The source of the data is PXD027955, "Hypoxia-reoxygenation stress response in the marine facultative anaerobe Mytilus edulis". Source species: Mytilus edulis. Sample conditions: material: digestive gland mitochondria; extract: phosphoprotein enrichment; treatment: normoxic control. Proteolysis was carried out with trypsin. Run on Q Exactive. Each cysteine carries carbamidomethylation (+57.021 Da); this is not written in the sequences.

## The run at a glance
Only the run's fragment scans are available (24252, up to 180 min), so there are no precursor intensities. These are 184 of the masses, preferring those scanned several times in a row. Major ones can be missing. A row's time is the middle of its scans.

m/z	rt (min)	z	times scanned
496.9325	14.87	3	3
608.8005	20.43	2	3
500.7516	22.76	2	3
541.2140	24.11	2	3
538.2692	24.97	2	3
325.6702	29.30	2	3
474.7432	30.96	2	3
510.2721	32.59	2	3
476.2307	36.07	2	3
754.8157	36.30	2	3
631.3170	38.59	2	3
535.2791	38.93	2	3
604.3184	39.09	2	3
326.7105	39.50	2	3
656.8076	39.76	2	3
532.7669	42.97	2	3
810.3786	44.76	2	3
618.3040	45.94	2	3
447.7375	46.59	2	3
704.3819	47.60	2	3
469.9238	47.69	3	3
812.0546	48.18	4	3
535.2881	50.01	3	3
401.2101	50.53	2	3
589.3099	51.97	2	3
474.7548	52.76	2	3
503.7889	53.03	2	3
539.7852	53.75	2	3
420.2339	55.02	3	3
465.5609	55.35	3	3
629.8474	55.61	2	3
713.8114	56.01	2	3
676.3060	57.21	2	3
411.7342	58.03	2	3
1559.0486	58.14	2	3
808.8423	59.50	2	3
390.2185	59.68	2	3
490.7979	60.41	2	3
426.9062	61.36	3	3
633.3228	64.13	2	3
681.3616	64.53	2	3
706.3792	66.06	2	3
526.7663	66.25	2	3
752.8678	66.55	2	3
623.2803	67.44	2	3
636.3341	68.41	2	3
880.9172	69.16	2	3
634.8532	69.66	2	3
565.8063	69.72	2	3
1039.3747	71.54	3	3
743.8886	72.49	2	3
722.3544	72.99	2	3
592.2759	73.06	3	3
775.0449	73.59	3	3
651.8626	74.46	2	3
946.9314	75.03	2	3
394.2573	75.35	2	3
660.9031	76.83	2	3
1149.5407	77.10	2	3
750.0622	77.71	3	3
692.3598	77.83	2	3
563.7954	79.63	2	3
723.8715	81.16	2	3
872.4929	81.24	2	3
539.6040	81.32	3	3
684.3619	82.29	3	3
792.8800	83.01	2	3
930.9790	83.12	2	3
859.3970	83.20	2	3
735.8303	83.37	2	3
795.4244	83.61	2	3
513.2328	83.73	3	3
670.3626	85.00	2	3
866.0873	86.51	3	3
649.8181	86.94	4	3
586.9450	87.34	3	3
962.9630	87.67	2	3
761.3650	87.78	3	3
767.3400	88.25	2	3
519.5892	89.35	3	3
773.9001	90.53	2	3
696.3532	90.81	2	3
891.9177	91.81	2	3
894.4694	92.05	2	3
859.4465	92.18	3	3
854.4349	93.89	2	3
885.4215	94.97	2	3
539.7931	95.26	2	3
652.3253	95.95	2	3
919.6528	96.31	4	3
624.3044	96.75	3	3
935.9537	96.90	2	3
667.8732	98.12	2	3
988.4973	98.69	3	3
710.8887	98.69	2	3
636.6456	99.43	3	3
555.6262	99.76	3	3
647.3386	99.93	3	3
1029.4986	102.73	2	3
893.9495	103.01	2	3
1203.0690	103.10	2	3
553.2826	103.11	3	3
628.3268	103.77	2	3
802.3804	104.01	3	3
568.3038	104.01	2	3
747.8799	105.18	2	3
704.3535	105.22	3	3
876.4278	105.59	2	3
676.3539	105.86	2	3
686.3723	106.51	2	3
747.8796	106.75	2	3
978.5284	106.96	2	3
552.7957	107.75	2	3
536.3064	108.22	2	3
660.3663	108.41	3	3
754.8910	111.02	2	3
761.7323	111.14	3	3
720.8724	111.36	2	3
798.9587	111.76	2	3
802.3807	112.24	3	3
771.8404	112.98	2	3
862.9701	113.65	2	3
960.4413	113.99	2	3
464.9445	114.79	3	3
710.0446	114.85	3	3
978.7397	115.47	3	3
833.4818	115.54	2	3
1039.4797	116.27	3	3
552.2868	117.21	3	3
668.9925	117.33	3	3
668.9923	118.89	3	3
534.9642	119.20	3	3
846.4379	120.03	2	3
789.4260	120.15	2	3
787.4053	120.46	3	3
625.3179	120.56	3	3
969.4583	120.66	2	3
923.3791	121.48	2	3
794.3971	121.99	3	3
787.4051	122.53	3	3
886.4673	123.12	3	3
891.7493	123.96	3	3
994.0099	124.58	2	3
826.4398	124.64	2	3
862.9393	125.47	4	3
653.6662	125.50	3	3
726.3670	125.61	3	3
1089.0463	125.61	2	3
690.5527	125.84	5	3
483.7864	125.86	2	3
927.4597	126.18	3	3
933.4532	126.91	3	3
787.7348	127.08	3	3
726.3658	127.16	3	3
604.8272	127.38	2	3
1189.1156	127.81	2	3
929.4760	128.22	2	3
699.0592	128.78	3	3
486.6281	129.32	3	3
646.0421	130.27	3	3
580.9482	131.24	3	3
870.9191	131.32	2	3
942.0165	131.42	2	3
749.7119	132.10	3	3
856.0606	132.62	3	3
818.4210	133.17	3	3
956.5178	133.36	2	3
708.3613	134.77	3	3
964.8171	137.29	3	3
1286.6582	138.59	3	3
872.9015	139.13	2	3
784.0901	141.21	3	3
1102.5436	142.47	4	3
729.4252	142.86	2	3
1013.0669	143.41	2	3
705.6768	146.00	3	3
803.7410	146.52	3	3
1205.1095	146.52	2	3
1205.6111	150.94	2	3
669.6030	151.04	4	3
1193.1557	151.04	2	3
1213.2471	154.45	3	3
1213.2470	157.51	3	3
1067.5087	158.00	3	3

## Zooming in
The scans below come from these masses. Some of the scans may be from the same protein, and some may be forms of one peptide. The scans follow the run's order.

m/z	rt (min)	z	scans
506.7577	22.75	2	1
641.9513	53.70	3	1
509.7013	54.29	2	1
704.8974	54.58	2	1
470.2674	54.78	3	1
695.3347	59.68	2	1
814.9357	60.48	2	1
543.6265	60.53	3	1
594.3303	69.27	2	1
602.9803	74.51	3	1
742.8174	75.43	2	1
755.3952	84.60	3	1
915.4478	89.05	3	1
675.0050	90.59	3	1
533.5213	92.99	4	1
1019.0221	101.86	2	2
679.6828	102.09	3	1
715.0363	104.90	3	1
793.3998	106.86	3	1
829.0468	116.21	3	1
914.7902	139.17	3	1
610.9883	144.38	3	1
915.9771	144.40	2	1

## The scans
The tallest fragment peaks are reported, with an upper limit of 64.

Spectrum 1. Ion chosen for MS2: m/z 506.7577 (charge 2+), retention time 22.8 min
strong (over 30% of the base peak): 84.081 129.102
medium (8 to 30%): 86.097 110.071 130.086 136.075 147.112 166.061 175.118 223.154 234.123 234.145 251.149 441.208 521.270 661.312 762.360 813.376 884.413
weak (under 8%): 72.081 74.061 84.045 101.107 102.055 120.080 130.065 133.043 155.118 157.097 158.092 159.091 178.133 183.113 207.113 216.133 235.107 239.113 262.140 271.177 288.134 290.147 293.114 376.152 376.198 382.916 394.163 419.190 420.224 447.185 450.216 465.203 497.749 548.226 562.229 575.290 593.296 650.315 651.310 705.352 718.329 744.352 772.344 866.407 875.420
Peptide call: KAYETWSK
How sure: confident
Close rivals: n/a
Protein: methylmalonate-semialdehyde dehydrogenase (CoA acylating) (MEDL_13616, A0A8S3QX71)
Fragment matches: y1 at 147.112, y2 at 234.145, y3 at 420.224, y4 at 521.270, y5 at 650.315, y6 at 813.376, y7 at 884.413, b5 at 593.296, b7 at 866.407, y1-H2O at 129.102, y1-NH3 at 130.086, y2-H2O at 216.133, b2-NH3 at 183.113, b5-H2O at 575.290, a1 at 101.107, parent-H2O²⁺ at 497.749, internal YET-H2O at 376.152, internal YET at 394.163, immonium T at 74.061, immonium E-H2O at 84.045, immonium K-NH3 at 84.081, immonium E at 102.055, immonium Y at 136.075, immonium W at 159.091

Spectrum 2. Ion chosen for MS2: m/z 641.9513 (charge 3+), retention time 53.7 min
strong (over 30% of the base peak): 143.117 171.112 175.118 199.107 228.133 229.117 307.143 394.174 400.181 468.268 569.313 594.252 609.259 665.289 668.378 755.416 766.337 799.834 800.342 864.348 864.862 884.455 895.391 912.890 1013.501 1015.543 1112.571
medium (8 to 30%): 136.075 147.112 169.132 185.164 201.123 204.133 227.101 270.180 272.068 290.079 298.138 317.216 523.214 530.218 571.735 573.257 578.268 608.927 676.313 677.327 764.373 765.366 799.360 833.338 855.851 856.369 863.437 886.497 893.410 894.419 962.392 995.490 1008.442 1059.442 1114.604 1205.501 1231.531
Peptide call: VPEATRDEMETAAESCK
How sure: confident
Close rivals: n/a
Protein: methylmalonate-semialdehyde dehydrogenase (CoA acylating) (MEDL_13616, A0A8S3QX71)
Fragment matches: y1 at 147.112, y2 at 307.143, y3 at 394.174, y4 at 523.214, y5 at 594.252, y6 at 665.289, y7 at 766.337, y8 at 895.391, y14²⁺ at 799.834, y15²⁺ at 864.348, y16²⁺ at 912.890, y16³⁺ at 608.927, y15-NH3²⁺ at 855.851, b15-H2O²⁺ at 800.342, a2 at 169.132, internal PEA at 298.138, y16³⁺ iso1 at 609.259
Likely co-fragmented peptide: GIVEESVTGVHR (2+, m/z 641.84): b2 at 171.112, y1 at 175.118, b3 at 270.180, y4 at 468.268, y5 at 569.313, y6 at 668.378, y7 at 755.416, y8 at 884.455, y9 at 1013.501, y10 at 1112.571

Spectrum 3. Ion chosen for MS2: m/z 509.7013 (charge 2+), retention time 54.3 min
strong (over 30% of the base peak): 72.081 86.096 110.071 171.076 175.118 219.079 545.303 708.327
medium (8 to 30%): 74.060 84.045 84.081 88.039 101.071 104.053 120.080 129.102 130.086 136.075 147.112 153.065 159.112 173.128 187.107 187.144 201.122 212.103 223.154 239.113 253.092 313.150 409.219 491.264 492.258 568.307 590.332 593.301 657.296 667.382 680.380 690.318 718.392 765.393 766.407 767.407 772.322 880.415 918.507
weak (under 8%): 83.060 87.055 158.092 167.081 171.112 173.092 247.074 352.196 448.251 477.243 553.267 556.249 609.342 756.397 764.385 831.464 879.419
Peptide call: DMDTM[Oxidation]SFR
How sure: confident
Close rivals: n/a
Protein: methylmalonate-semialdehyde dehydrogenase (CoA acylating) (MEDL_13616, A0A8S3QX71)
Fragment matches: y1 at 175.118, y3 at 409.219, y4 at 556.249, y5 at 657.296, y6 at 772.322, b2 at 247.074, y1-NH3 at 158.092, y5-CH4SO at 593.301, y6-CH4SO at 708.327, a1 at 88.039, a2 at 219.079, immonium T at 74.060, immonium M at 104.053, immonium F at 120.080

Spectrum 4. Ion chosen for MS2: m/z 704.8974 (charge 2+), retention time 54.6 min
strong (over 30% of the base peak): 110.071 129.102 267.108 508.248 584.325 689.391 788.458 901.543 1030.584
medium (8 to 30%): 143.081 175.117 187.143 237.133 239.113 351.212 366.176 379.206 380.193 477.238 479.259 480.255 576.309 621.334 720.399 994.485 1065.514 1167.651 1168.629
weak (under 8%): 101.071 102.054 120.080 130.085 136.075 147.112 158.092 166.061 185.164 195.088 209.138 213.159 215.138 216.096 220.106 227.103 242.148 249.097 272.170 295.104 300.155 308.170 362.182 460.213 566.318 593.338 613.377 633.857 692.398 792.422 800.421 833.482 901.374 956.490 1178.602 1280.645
Peptide call: AAVHEIVLVGGSTR
How sure: confident
Close rivals: n/a
Protein: HSPA1s (MEDL_58909, A0A8S3UNB4)
Fragment matches: y1 at 175.117, y5 at 477.238, y6 at 576.309, y7 at 689.391, y8 at 788.458, y9 at 901.543, y10 at 1030.584, y11 at 1167.651, y11²⁺ at 584.325, y12²⁺ at 633.857, b2 at 143.081, b3 at 242.148, b4 at 379.206, b5 at 508.248, b6 at 621.334, b7 at 720.399, b8 at 833.482, y1-NH3 at 158.092, y5-NH3 at 460.213, a4 at 351.212, a5 at 480.255, a6 at 593.338, internal IV-CO at 185.164, internal VH-CO at 209.138, internal IV at 213.159, internal VH at 237.133, internal HE-CO at 239.113, internal HE-H2O at 249.097, internal HE at 267.108, internal AVH at 308.170, internal HEI-H2O at 362.182, internal VHE at 366.176, internal HEI at 380.193, internal VHEI at 479.259, immonium E at 102.054, immonium H at 110.071

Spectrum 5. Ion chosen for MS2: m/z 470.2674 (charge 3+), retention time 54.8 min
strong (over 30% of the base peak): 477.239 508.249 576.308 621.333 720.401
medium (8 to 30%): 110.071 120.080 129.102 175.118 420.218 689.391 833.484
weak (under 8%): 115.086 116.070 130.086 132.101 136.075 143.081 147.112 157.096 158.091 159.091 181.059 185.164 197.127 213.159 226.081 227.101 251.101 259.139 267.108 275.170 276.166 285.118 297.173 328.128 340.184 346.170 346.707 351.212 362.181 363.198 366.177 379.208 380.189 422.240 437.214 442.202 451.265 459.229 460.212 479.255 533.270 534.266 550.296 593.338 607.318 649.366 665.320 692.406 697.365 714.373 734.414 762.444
The same neutral mass as scan 4, at another charge and at about the same time. The peaks in common include scan 4's b5, b6, b7, b8, y1, y5, y6 and y7.
Peptide call: AAVHEIVLVGGSTR
How sure: confident
Close rivals: n/a
Protein: HSPA1s (MEDL_58909, A0A8S3UNB4)
Fragment matches: y1 at 175.118, y2 at 276.166, y3 at 363.198, y4 at 420.218, y5 at 477.239, y6 at 576.308, y7 at 689.391, b2 at 143.081, b4 at 379.208, b5 at 508.249, b6 at 621.333, b7 at 720.401, b8 at 833.484, y1-NH3 at 158.091, y2-NH3 at 259.139, y3-NH3 at 346.170, y5-H2O at 459.229, y5-NH3 at 460.212, a2 at 115.086, a4 at 351.212, a6 at 593.338, a7 at 692.406, internal VG-CO at 129.102, internal VG at 157.096, internal IV-CO at 185.164, internal IV at 213.159, internal HE at 267.108, internal HEI-H2O at 362.181, internal VHE at 366.177, internal HEI at 380.189, internal AVHE at 437.214, immonium H at 110.071

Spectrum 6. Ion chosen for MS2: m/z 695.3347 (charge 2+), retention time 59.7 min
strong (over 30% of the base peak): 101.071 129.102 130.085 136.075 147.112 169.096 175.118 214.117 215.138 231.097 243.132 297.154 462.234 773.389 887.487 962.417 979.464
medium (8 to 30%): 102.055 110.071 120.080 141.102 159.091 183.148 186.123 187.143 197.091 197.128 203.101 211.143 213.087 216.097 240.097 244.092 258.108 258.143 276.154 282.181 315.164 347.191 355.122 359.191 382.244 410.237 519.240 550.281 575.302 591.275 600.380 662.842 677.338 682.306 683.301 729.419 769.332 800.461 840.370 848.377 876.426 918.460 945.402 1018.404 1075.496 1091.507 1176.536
Peptide call: VNTLNEQEWEK
How sure: confident
Close rivals: n/a
Protein: Liprin-alpha-3,Liprin-alpha-1,Kazrin,Liprin-alpha -2,Liprin-alpha,Liprin-alpha-4 (MEDL_61073, A0A8S3UUT9)
Fragment matches: y1 at 147.112, y2 at 276.154, y3 at 462.234, y4 at 591.275, y6 at 848.377, y7 at 962.417, y8 at 1075.496, y9 at 1176.536, b2 at 214.117, b3 at 315.164, y1-H2O at 129.102, y1-NH3 at 130.085, y2-H2O at 258.143, b2-NH3 at 197.091, b3-H2O at 297.154, b4-H2O at 410.237, a2 at 186.123, immonium Q at 101.071, immonium E at 102.055, immonium W at 159.091
Likely co-fragmented peptide: IPAQPISYGDAEK (2+, m/z 694.86): b2 at 211.143, b3 at 282.181, y3 at 347.191, y5 at 519.240, y6 at 682.306, y7 at 769.332, y9 at 979.464

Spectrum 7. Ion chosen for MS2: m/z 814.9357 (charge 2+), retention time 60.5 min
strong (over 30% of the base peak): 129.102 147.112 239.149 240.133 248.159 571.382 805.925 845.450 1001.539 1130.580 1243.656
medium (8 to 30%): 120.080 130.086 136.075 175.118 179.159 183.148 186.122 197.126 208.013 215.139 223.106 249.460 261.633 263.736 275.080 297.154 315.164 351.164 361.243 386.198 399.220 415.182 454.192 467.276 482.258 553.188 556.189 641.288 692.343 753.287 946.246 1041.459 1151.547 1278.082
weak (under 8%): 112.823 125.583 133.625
Peptide call: QKELEGVCNPIITK
How sure: confident
Close rivals: n/a
Protein: HSPA1s (MEDL_58909, A0A8S3UNB4)
Fragment matches: y1 at 147.112, y2 at 248.159, y3 at 361.243, y5 at 571.382, y7 at 845.450, y9 at 1001.539, y10 at 1130.580, y11 at 1243.656, b3 at 386.198, y1-H2O at 129.102, y1-NH3 at 130.086, b2-H2O at 239.149, b2-NH3 at 240.133, b4-NH3 at 482.258, b9-NH3 at 1041.459, parent-H2O²⁺ at 805.925, internal IT-H2O at 197.126, internal IT at 215.139, internal CN at 275.080, internal LEGV at 399.220

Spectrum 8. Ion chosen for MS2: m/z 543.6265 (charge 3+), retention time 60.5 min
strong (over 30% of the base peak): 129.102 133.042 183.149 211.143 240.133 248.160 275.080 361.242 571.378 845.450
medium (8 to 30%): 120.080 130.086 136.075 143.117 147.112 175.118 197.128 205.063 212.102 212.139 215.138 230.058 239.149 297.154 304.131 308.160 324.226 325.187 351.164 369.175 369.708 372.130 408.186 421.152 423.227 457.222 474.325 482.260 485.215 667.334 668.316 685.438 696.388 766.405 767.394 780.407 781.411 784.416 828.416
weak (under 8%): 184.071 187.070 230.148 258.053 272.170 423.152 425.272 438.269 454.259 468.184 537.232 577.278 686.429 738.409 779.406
The same neutral mass as scan 7, at another charge and at about the same time. The peaks in common include scan 7's y1, y2, y3, y5 and y7.
Peptide call: QKELEGVCNPIITK
How sure: fairly confident
Close rivals: n/a
Protein: HSPA1s (MEDL_58909, A0A8S3UNB4)
Fragment matches: y1 at 147.112, y2 at 248.160, y3 at 361.242, y4 at 474.325, y5 at 571.378, y7 at 845.450, y7²⁺ at 423.227, b7 at 784.416, y1-H2O at 129.102, y1-NH3 at 130.086, y2-H2O at 230.148, b2-H2O at 239.149, b2-NH3 at 240.133, b2-H2O²⁺ at 120.080, b3-NH3 at 369.175, b4-NH3 at 482.260, b6-H2O at 667.334, b6-NH3 at 668.316, b7-H2O at 766.405, b7-NH3 at 767.394, internal PI-CO at 183.149, internal EG at 187.070, internal IT-H2O at 197.128, internal PI at 211.143, internal NP at 212.102, internal IT at 215.138, internal CN at 275.080, internal PII at 324.226, internal NPI at 325.187, internal CNP at 372.130, internal PIIT at 425.272, internal NPII at 438.269, internal CNPI at 485.215, immonium C(cam) at 133.042

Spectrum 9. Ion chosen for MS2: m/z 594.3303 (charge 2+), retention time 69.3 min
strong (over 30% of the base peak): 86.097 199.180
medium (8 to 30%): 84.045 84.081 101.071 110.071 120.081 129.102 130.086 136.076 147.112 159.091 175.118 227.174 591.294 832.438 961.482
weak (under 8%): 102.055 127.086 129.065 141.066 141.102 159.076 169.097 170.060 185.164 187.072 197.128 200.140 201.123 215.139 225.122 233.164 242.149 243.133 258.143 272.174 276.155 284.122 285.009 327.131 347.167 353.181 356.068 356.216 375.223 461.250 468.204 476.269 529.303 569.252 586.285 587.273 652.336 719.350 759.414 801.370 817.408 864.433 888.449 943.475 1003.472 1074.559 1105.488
Peptide call: IIELQDTVEK
How sure: confident
Close rivals: n/a
Protein: Liprin-alpha-3,Liprin-alpha-1,Kazrin,Liprin-alpha -2,Liprin-alpha,Liprin-alpha-4 (MEDL_61073, A0A8S3UUT9)
Fragment matches: y1 at 147.112, y2 at 276.155, y3 at 375.223, y4 at 476.269, y5 at 591.294, y6 at 719.350, y7 at 832.438, y8 at 961.482, y9 at 1074.559, b2 at 227.174, b3 at 356.216, y1-H2O at 129.102, y1-NH3 at 130.086, y2-H2O at 258.143, y8-H2O at 943.475, a2 at 199.180, internal TV at 201.123, internal IE-CO at 215.139, internal IE-H2O at 225.122, internal LQ at 242.149, internal IE at 243.133, immonium E-H2O at 84.045, immonium K-NH3 at 84.081, immonium L/I at 86.097, immonium Q at 101.071, immonium E at 102.055
Likely co-fragmented peptide: KGQFIGQIDAGSPADAGGLKDGDR (4+, m/z 594.05): y1 at 175.118, y3 at 347.167, b4 at 461.250, b7 at 759.414, y8 at 817.408, y9 at 888.449, y10 at 1003.472

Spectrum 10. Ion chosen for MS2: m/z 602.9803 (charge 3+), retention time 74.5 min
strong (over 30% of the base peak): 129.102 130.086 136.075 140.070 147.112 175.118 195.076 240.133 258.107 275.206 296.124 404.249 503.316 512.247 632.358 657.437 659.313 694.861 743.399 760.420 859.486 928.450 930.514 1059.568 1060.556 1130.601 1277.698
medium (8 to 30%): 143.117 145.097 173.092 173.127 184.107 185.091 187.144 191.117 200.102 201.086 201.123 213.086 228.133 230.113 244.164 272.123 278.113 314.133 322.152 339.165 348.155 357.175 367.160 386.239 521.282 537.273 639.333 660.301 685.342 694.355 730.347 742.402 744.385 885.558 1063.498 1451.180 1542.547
Peptide call: QTTAQFAEAVQEVEKK
How sure: confident
Close rivals: n/a
Protein: CHCHD3 (MEDL_54323, A0A8S3UF83)
Fragment matches: y1 at 147.112, y2 at 275.206, y3 at 404.249, y4 at 503.316, y5 at 632.358, y6 at 760.420, y7 at 859.486, y8 at 930.514, y9 at 1059.568, y10 at 1130.601, y11²⁺ at 639.333, b2 at 230.113, y1-H2O at 129.102, y1-NH3 at 130.086, y3-H2O at 386.239, y6-H2O at 742.402, y6-NH3 at 743.399, y9-H2O²⁺ at 521.282, y12-H2O²⁺ at 694.355, y12-NH3²⁺ at 694.861, b2-NH3 at 213.086, b3-NH3 at 314.133, b5-H2O at 512.247, b6-H2O at 659.313, b6-NH3 at 660.301, b7-H2O at 730.347, internal TA-CO at 145.097, internal TA at 173.092, internal AQ at 200.102, internal AE at 201.086, internal VQ at 228.133, internal QE at 258.107, internal AEA at 272.123, internal VQE-H2O at 339.165, internal FAE at 348.155, internal VQE at 357.175

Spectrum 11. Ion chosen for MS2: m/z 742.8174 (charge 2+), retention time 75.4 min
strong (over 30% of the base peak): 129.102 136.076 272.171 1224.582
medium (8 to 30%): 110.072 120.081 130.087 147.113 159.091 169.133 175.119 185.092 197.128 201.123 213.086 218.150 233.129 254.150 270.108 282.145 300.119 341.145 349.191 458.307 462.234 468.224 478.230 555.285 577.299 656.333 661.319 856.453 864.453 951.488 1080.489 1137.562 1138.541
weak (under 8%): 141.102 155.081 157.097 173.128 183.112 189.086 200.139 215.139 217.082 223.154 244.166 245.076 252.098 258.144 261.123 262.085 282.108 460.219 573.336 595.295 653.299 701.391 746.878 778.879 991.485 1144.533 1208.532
Peptide call: DPGACM[Oxidation]M[Oxidation]LVEMAK
How sure: confident
Close rivals: n/a
Protein: methylmalonate-semialdehyde dehydrogenase (CoA acylating) (MEDL_13616, A0A8S3QX71)
Fragment matches: y1 at 147.113, y2 at 218.150, y3 at 349.191, y4 at 478.230, y5 at 577.299, b2 at 213.086, b3 at 270.108, b4 at 341.145, y1-H2O at 129.102, y1-NH3 at 130.087, y2-H2O at 200.139, y2-NH3 at 201.123, y4-H2O at 460.219, y9-CH4SO at 1080.489, b3-H2O at 252.098, a2 at 185.092

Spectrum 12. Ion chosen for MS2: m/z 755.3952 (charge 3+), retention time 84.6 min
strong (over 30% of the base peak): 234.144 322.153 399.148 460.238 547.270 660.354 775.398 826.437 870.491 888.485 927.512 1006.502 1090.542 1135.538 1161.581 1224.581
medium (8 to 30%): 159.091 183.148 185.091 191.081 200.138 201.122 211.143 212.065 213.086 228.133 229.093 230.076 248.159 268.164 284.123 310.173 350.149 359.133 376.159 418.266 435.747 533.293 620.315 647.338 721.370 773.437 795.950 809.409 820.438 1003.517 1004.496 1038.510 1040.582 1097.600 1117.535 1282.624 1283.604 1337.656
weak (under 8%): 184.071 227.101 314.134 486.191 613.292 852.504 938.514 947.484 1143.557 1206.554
Peptide call: LKVNAGNEPDADIGPLISPESK
How sure: fairly confident
Close rivals: n/a
Protein: methylmalonate-semialdehyde dehydrogenase (CoA acylating) (MEDL_13616, A0A8S3QX71)
Fragment matches: y2 at 234.144, y4 at 460.238, y5 at 547.270, y6 at 660.354, y7 at 773.437, y8 at 870.491, y8²⁺ at 435.747, y9 at 927.512, y10 at 1040.582, b8 at 826.437, b10 at 1038.510, b12 at 1224.581, b13 at 1337.656, b8-NH3 at 809.409, internal IGP at 268.164, internal PDA at 284.123, internal SPE at 314.134, internal PDAD at 399.148
Likely co-fragmented peptide: YWASDLQNSVATR (2+, m/z 755.87): b2 at 350.149, y7 at 775.398, y8 at 888.485, y9 at 1003.517, y10 at 1090.542, y11 at 1161.581

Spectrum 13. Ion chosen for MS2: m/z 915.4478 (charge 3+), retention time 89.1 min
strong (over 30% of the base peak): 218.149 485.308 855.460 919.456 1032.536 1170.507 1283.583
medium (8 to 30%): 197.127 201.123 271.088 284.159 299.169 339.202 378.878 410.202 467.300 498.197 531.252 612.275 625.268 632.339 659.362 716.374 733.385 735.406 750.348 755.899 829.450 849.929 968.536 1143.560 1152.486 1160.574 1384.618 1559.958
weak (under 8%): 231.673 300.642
Peptide call: GLQVVEHCCSITSLQLGETM[Oxidation]PGIAK
How sure: fairly confident
Close rivals: n/a
Protein: methylmalonate-semialdehyde dehydrogenase (CoA acylating) (MEDL_13616, A0A8S3QX71)
Fragment matches: y2 at 218.149, y5 at 485.308, y6 at 632.339, y7 at 733.385, y9 at 919.456, y10 at 1032.536, b3 at 299.169, b10 at 1170.507, b11 at 1283.583, b12 at 1384.618, y2-NH3 at 201.123, y7-NH3 at 716.374, y10-CH4SO at 968.536, y11-NH3 at 1143.560, b10-H2O at 1152.486, internal PGIA at 339.202

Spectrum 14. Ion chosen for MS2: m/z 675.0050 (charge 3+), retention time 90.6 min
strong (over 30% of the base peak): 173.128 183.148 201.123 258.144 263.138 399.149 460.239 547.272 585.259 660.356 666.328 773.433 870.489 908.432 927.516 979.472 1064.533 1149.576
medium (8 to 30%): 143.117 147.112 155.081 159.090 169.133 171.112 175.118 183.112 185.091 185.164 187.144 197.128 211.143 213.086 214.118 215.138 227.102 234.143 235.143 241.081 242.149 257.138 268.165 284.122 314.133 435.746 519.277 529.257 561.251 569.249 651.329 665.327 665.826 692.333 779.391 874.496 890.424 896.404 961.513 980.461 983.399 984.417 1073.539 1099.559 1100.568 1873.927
Compared with scan 12, the neutral mass is about 241.17 Da lighter. The peaks in common include that scan's y2, y4, y5, y6, y7, y8, y8²⁺ and y9. Shifted by that mass: scan 12's b8 to 585.259 (b6 here), b12 to 983.399 (b10 here).
Peptide call: VNAGNEPDADIGPLISPESK
How sure: confident
Close rivals: n/a
Protein: methylmalonate-semialdehyde dehydrogenase (CoA acylating) (MEDL_13616, A0A8S3QX71)
Fragment matches: y1 at 147.112, y2 at 234.143, y4 at 460.239, y5 at 547.272, y6 at 660.356, y7 at 773.433, y8 at 870.489, y8²⁺ at 435.746, y9 at 927.516, b2 at 214.118, b6 at 585.259, b10 at 983.399, y5-H2O at 529.257, internal IGP at 268.165, internal PDA at 284.122, internal SPE at 314.133, internal PDAD at 399.149

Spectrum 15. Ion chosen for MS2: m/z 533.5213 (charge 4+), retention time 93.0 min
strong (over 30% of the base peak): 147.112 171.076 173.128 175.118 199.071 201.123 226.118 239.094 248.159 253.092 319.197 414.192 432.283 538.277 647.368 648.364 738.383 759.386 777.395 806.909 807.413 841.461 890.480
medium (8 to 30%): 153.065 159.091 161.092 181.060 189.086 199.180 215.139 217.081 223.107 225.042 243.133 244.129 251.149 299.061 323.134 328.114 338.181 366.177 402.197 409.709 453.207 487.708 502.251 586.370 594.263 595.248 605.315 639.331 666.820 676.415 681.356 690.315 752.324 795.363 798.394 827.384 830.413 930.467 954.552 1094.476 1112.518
Peptide call: ESTSLHDLNDKLESELATK at M+1
How sure: confident
Close rivals: n/a
Protein: Liprin-alpha-3,Liprin-alpha-1,Kazrin,Liprin-alpha -2,Liprin-alpha,Liprin-alpha-4 (MEDL_61073, A0A8S3UUT9)
Fragment matches: y1 at 147.112, y2 at 248.159, y3 at 319.197, y4 at 432.283, y7 at 777.395, y8 at 890.480, y13²⁺ at 738.383, y14²⁺ at 806.909, y14³⁺ at 538.277, b2 at 217.081, b11³⁺ at 414.192, y7-H2O at 759.386, y14-NH3²⁺ at 798.394, b2-H2O at 199.071, b7-H2O at 752.324, b10-H2O at 1094.476, a2 at 189.086, internal SL-CO at 173.128, internal SL at 201.123, internal LE-CO at 215.139, internal LE at 243.133, internal DK at 244.129, internal LH at 251.149, internal HD at 253.092, internal SLH at 338.181, internal LHD at 366.177, internal SLHD at 453.207, y14²⁺ iso1 at 807.413

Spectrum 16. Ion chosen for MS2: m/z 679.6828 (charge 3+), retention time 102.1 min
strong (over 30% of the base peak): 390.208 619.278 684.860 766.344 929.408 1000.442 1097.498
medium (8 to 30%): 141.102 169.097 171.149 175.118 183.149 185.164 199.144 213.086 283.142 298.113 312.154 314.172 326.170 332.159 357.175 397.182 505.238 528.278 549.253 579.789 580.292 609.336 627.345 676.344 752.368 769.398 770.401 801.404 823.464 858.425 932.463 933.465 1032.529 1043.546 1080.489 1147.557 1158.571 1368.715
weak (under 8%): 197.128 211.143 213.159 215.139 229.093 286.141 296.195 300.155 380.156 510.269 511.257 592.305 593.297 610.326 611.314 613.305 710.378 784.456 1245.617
Peptide call: LVNNSVITVPAYFNDSQR
How sure: confident
Close rivals: n/a
Protein: HSPA1s (MEDL_58909, A0A8S3UNB4)
Fragment matches: y1 at 175.118, y3 at 390.208, y4 at 505.238, y5 at 619.278, y6 at 766.344, y7 at 929.408, y8 at 1000.442, y9 at 1097.498, y9²⁺ at 549.253, b2 at 213.159, b5 at 528.278, b6 at 627.345, b5-H2O at 510.269, b6-H2O at 609.336, b8-H2O at 823.464, a2 at 185.164, internal PA-CO at 141.102, internal PA at 169.097, internal VP at 197.128, internal IT at 215.139, internal NN at 229.093, internal PAY at 332.159

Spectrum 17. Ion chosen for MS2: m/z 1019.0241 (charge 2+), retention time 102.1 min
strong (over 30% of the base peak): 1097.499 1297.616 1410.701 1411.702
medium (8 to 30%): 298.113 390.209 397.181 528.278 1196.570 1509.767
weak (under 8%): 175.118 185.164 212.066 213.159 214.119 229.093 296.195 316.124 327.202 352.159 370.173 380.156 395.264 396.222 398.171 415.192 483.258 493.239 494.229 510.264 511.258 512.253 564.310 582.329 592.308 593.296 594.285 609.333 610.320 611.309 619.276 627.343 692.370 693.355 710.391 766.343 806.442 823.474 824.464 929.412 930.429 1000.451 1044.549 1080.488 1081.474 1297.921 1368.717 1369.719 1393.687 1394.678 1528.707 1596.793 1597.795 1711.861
The same neutral mass as scan 16, at another charge and at about the same time. Shared peaks include scan 16's b6, y1, y3, y5, y6, y7, y8 and y9.
Peptide call: LVNNSVITVPAYFNDSQR
How sure: confident
Close rivals: n/a
Protein: HSPA1s (MEDL_58909, A0A8S3UNB4)
Fragment matches: y1 at 175.118, y3 at 390.209, y5 at 619.276, y6 at 766.343, y7 at 929.412, y8 at 1000.451, y9 at 1097.499, y10 at 1196.570, y11 at 1297.616, y12 at 1410.701, y13 at 1509.767, y14 at 1596.793, b2 at 213.159, b3 at 327.202, b5 at 528.278, b6 at 627.343, y12-NH3 at 1393.687, b5-H2O at 510.264, b6-H2O at 609.333, b6-NH3 at 610.320, b8-H2O at 823.474, a2 at 185.164, internal VN at 214.119, internal NN at 229.093, internal NNS-H2O at 298.113, internal NNS at 316.124, internal VNNS at 415.192, y12 iso1 at 1411.702, y14 iso1 at 1597.795

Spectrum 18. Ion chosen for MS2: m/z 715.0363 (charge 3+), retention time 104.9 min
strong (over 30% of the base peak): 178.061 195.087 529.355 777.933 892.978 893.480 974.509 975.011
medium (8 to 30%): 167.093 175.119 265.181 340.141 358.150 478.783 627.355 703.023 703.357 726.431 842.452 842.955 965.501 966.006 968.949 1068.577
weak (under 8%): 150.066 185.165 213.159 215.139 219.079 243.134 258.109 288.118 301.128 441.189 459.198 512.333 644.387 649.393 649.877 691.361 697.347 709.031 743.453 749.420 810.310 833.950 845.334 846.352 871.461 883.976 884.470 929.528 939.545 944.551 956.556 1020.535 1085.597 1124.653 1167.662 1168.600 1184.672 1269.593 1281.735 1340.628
Peptide call: not identified

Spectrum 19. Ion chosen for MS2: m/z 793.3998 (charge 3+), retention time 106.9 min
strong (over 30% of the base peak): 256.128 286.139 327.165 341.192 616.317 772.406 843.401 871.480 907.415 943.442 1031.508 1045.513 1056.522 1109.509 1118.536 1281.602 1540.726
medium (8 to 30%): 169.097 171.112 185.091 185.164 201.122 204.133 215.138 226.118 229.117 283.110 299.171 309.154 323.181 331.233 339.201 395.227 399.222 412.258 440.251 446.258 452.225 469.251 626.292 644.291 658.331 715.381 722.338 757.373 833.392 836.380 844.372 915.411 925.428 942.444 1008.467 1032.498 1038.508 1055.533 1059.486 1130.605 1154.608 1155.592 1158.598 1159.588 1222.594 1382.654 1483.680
Peptide call: TGPAIGIDLGTTYSCVGVFQHGK
How sure: confident
Close rivals: n/a
Protein: HSPA1s (MEDL_58909, A0A8S3UNB4)
Fragment matches: y2 at 204.133, y3 at 341.192, y4 at 469.251, y5 at 616.317, y6 at 715.381, y7 at 772.406, y8 at 871.480, y9 at 1031.508, y10 at 1118.536, y11 at 1281.602, y12 at 1382.654, y13 at 1483.680, y14 at 1540.726, b3 at 256.128, b4 at 327.165, b5 at 440.251, y3-H2O at 323.181, y4-NH3 at 452.225, b4-H2O at 309.154, a4 at 299.171, a5 at 412.258, internal PA at 169.097, internal IG at 171.112, internal ID-CO at 201.122, internal GPA at 226.118, internal ID at 229.117, internal GID at 286.139, internal GPAI at 339.201, internal IGID at 399.222

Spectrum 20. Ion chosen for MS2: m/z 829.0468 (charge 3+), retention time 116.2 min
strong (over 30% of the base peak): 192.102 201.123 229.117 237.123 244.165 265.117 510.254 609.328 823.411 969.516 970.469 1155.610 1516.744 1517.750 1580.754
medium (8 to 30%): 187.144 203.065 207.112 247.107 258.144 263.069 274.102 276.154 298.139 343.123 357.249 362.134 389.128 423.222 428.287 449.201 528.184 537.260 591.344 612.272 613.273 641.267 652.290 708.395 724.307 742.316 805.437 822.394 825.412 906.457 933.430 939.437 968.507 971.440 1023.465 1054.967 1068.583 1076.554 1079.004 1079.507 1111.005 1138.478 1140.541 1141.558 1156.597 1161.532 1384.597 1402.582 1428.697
Peptide call: unknown

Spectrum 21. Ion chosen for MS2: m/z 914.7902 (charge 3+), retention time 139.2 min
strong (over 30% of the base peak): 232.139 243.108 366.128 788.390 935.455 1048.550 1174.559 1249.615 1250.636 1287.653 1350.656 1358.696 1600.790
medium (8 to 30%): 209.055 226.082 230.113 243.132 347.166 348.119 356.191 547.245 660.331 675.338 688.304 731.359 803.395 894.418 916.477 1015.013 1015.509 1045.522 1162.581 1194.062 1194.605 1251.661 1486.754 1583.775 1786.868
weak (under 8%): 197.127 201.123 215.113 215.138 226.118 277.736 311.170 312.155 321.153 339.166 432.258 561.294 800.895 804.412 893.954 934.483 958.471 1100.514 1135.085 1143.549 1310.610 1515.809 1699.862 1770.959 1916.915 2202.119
Peptide call: NQLTQELESVNQALEEIQNEKER
How sure: confident
Close rivals: n/a
Protein: Liprin-alpha-3,Liprin-alpha-1,Kazrin,Liprin-alpha -2,Liprin-alpha,Liprin-alpha-4 (MEDL_61073, A0A8S3UUT9)
Fragment matches: y3 at 432.258, y4 at 561.294, y5 at 675.338, y6 at 803.395, y7 at 916.477, y8 at 1045.522, y9 at 1174.559, y10 at 1287.653, y11 at 1358.696, y12 at 1486.754, y13 at 1600.790, y13²⁺ at 800.895, y14 at 1699.862, y15 at 1786.868, y15²⁺ at 893.954, y16²⁺ at 958.471, y17²⁺ at 1015.013, y19²⁺ at 1143.549, y21²⁺ at 1250.636, b2 at 243.108, b3 at 356.191, y13-NH3 at 1583.775, b2-NH3 at 226.082, b3-NH3 at 339.166, a2 at 215.113, internal LT-H2O at 197.127, internal LT at 215.138, internal TQ at 230.113, internal EL at 243.132, y17²⁺ iso1 at 1015.509

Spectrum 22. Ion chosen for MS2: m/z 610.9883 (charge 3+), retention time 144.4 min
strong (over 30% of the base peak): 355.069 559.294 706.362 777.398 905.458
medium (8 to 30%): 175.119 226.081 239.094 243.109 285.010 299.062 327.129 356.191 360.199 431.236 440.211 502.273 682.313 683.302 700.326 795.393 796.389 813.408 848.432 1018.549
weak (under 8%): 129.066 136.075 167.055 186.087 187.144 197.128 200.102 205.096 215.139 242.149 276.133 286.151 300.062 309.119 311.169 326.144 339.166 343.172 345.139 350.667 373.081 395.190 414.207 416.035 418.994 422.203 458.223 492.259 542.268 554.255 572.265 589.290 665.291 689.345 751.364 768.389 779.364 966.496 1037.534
Peptide call: ENTLNQLIGAAFGAAGQR
How sure: confident
Close rivals: n/a
Protein: methylmalonate-semialdehyde dehydrogenase (CoA acylating) (MEDL_13616, A0A8S3QX71)
Fragment matches: y1 at 175.119, y3 at 360.199, y4 at 431.236, y5 at 502.273, y6 at 559.294, y7 at 706.362, y8 at 777.398, y9 at 848.432, y10 at 905.458, y11 at 1018.549, b3 at 345.139, b4 at 458.223, b5 at 572.265, b6 at 700.326, b7 at 813.408, y2-NH3 at 286.151, y3-NH3 at 343.172, y4-NH3 at 414.207, y6-NH3 at 542.268, b2-H2O at 226.081, b3-H2O at 327.129, b4-H2O at 440.211, b5-H2O at 554.255, b6-H2O at 682.313, b6-NH3 at 683.302, b7-H2O at 795.393, b7-NH3 at 796.389, b9-NH3 at 966.496, b10-NH3 at 1037.534, internal GA at 129.066, internal GQ at 186.087, internal TL-CO at 187.144, internal TL-H2O at 197.128, internal GAA at 200.102, internal FG at 205.096, internal TL at 215.139, internal QL at 242.149, internal NQ at 243.109, internal AFG at 276.133, internal LNQ at 356.191

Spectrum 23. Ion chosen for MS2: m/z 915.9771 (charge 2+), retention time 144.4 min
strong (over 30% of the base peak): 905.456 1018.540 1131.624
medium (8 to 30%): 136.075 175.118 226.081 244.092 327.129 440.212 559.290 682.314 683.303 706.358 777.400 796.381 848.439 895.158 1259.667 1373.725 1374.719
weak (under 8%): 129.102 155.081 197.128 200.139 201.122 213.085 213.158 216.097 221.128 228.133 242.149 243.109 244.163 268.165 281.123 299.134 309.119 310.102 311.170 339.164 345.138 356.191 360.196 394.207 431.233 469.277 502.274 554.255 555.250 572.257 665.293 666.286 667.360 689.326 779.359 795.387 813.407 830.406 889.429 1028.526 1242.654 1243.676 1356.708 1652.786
Same neutral mass as scan 22, in a different charge state and at about the same time. The peaks in common include that scan's y4, y5, y6, y7, y8, y9, y10 and y11.
Peptide call: ENTLNQLIGAAFGAAGQR
How sure: confident
Close rivals: n/a
Protein: methylmalonate-semialdehyde dehydrogenase (CoA acylating) (MEDL_13616, A0A8S3QX71)
Fragment matches: y1 at 175.118, y3 at 360.196, y4 at 431.233, y5 at 502.274, y6 at 559.290, y7 at 706.358, y8 at 777.400, y9 at 848.439, y10 at 905.456, y11 at 1018.540, y12 at 1131.624, y13 at 1259.667, y14 at 1373.725, b2 at 244.092, b3 at 345.138, b5 at 572.257, b7 at 813.407, y7-NH3 at 689.326, y13-NH3 at 1242.654, y14-NH3 at 1356.708, b2-H2O at 226.081, b3-H2O at 327.129, b4-H2O at 440.212, b5-H2O at 554.255, b5-NH3 at 555.250, b6-H2O at 682.314, b6-NH3 at 683.303, b7-H2O at 795.387, b7-NH3 at 796.381, a2 at 216.097, internal LN-CO at 200.139, internal LN at 228.133, internal QL at 242.149, internal NQ at 243.109, internal LNQ at 356.191, internal LNQL at 469.277, y14 iso1 at 1374.719

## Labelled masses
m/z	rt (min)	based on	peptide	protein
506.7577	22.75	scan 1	KAYETWSK	methylmalonate-semialdehyde dehydrogenase (CoA acylating) (A0A8S3QX71)
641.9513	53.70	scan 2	VPEATRDEMETAAESCK	methylmalonate-semialdehyde dehydrogenase (CoA acylating) (A0A8S3QX71)
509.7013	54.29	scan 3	DMDTM[Oxidation]SFR	methylmalonate-semialdehyde dehydrogenase (CoA acylating) (A0A8S3QX71)
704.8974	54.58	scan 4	AAVHEIVLVGGSTR	HSPA1s (A0A8S3UNB4)
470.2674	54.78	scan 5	AAVHEIVLVGGSTR	HSPA1s (A0A8S3UNB4)
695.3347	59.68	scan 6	VNTLNEQEWEK	Liprin-alpha-3,Liprin-alpha-1,Kazrin,Liprin-alpha -2,Liprin-alpha,Liprin-alpha-4 (A0A8S3UUT9)
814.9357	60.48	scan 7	QKELEGVCNPIITK	HSPA1s (A0A8S3UNB4)
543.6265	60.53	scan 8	QKELEGVCNPIITK	HSPA1s (A0A8S3UNB4)
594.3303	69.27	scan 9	IIELQDTVEK	Liprin-alpha-3,Liprin-alpha-1,Kazrin,Liprin-alpha -2,Liprin-alpha,Liprin-alpha-4 (A0A8S3UUT9)
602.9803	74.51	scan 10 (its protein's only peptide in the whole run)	QTTAQFAEAVQEVEKK	CHCHD3 (A0A8S3UF83) (rests on one peptide)
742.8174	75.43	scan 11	DPGACM[Oxidation]M[Oxidation]LVEMAK	methylmalonate-semialdehyde dehydrogenase (CoA acylating) (A0A8S3QX71)
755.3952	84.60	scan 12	LKVNAGNEPDADIGPLISPESK	methylmalonate-semialdehyde dehydrogenase (CoA acylating) (A0A8S3QX71)
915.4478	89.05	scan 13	GLQVVEHCCSITSLQLGETM[Oxidation]PGIAK	methylmalonate-semialdehyde dehydrogenase (CoA acylating) (A0A8S3QX71)
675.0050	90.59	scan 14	VNAGNEPDADIGPLISPESK	methylmalonate-semialdehyde dehydrogenase (CoA acylating) (A0A8S3QX71)
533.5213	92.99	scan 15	ESTSLHDLNDKLESELATK at M+1	Liprin-alpha-3,Liprin-alpha-1,Kazrin,Liprin-alpha -2,Liprin-alpha,Liprin-alpha-4 (A0A8S3UUT9)
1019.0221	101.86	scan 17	LVNNSVITVPAYFNDSQR	HSPA1s (A0A8S3UNB4)
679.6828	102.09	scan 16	LVNNSVITVPAYFNDSQR	HSPA1s (A0A8S3UNB4)
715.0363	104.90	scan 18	no label	-
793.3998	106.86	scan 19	TGPAIGIDLGTTYSCVGVFQHGK	HSPA1s (A0A8S3UNB4)
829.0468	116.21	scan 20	no label	-
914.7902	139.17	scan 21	NQLTQELESVNQALEEIQNEKER	Liprin-alpha-3,Liprin-alpha-1,Kazrin,Liprin-alpha -2,Liprin-alpha,Liprin-alpha-4 (A0A8S3UUT9)
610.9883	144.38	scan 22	ENTLNQLIGAAFGAAGQR	methylmalonate-semialdehyde dehydrogenase (CoA acylating) (A0A8S3QX71)
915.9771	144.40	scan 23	ENTLNQLIGAAFGAAGQR	methylmalonate-semialdehyde dehydrogenase (CoA acylating) (A0A8S3QX71)

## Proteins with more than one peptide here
- Scans 1, 2, 3, 11, 12, 13, 14, 22 and 23: 8 peptides of methylmalonate-semialdehyde dehydrogenase (CoA acylating) (MEDL_13616, A0A8S3QX71). These scans cover residues 55-79, 125-157, 198-210, 283-300 and 327-348 of its 520 residues.
- Scans 4, 5, 7, 8, 16, 17 and 19: 4 peptides of HSPA1s (MEDL_58909, A0A8S3UNB4). These scans cover residues 173-195, 308-325, 499-512 and 766-779 of its 823 residues.
- Scans 6, 9, 15 and 21: 4 peptides of Liprin-alpha-3,Liprin-alpha-1,Kazrin,Liprin-alpha -2,Liprin-alpha,Liprin-alpha-4 (MEDL_61073, A0A8S3UUT9). These scans cover residues 252-261, 335-353, 477-499 and 555-565 of its 1149 residues.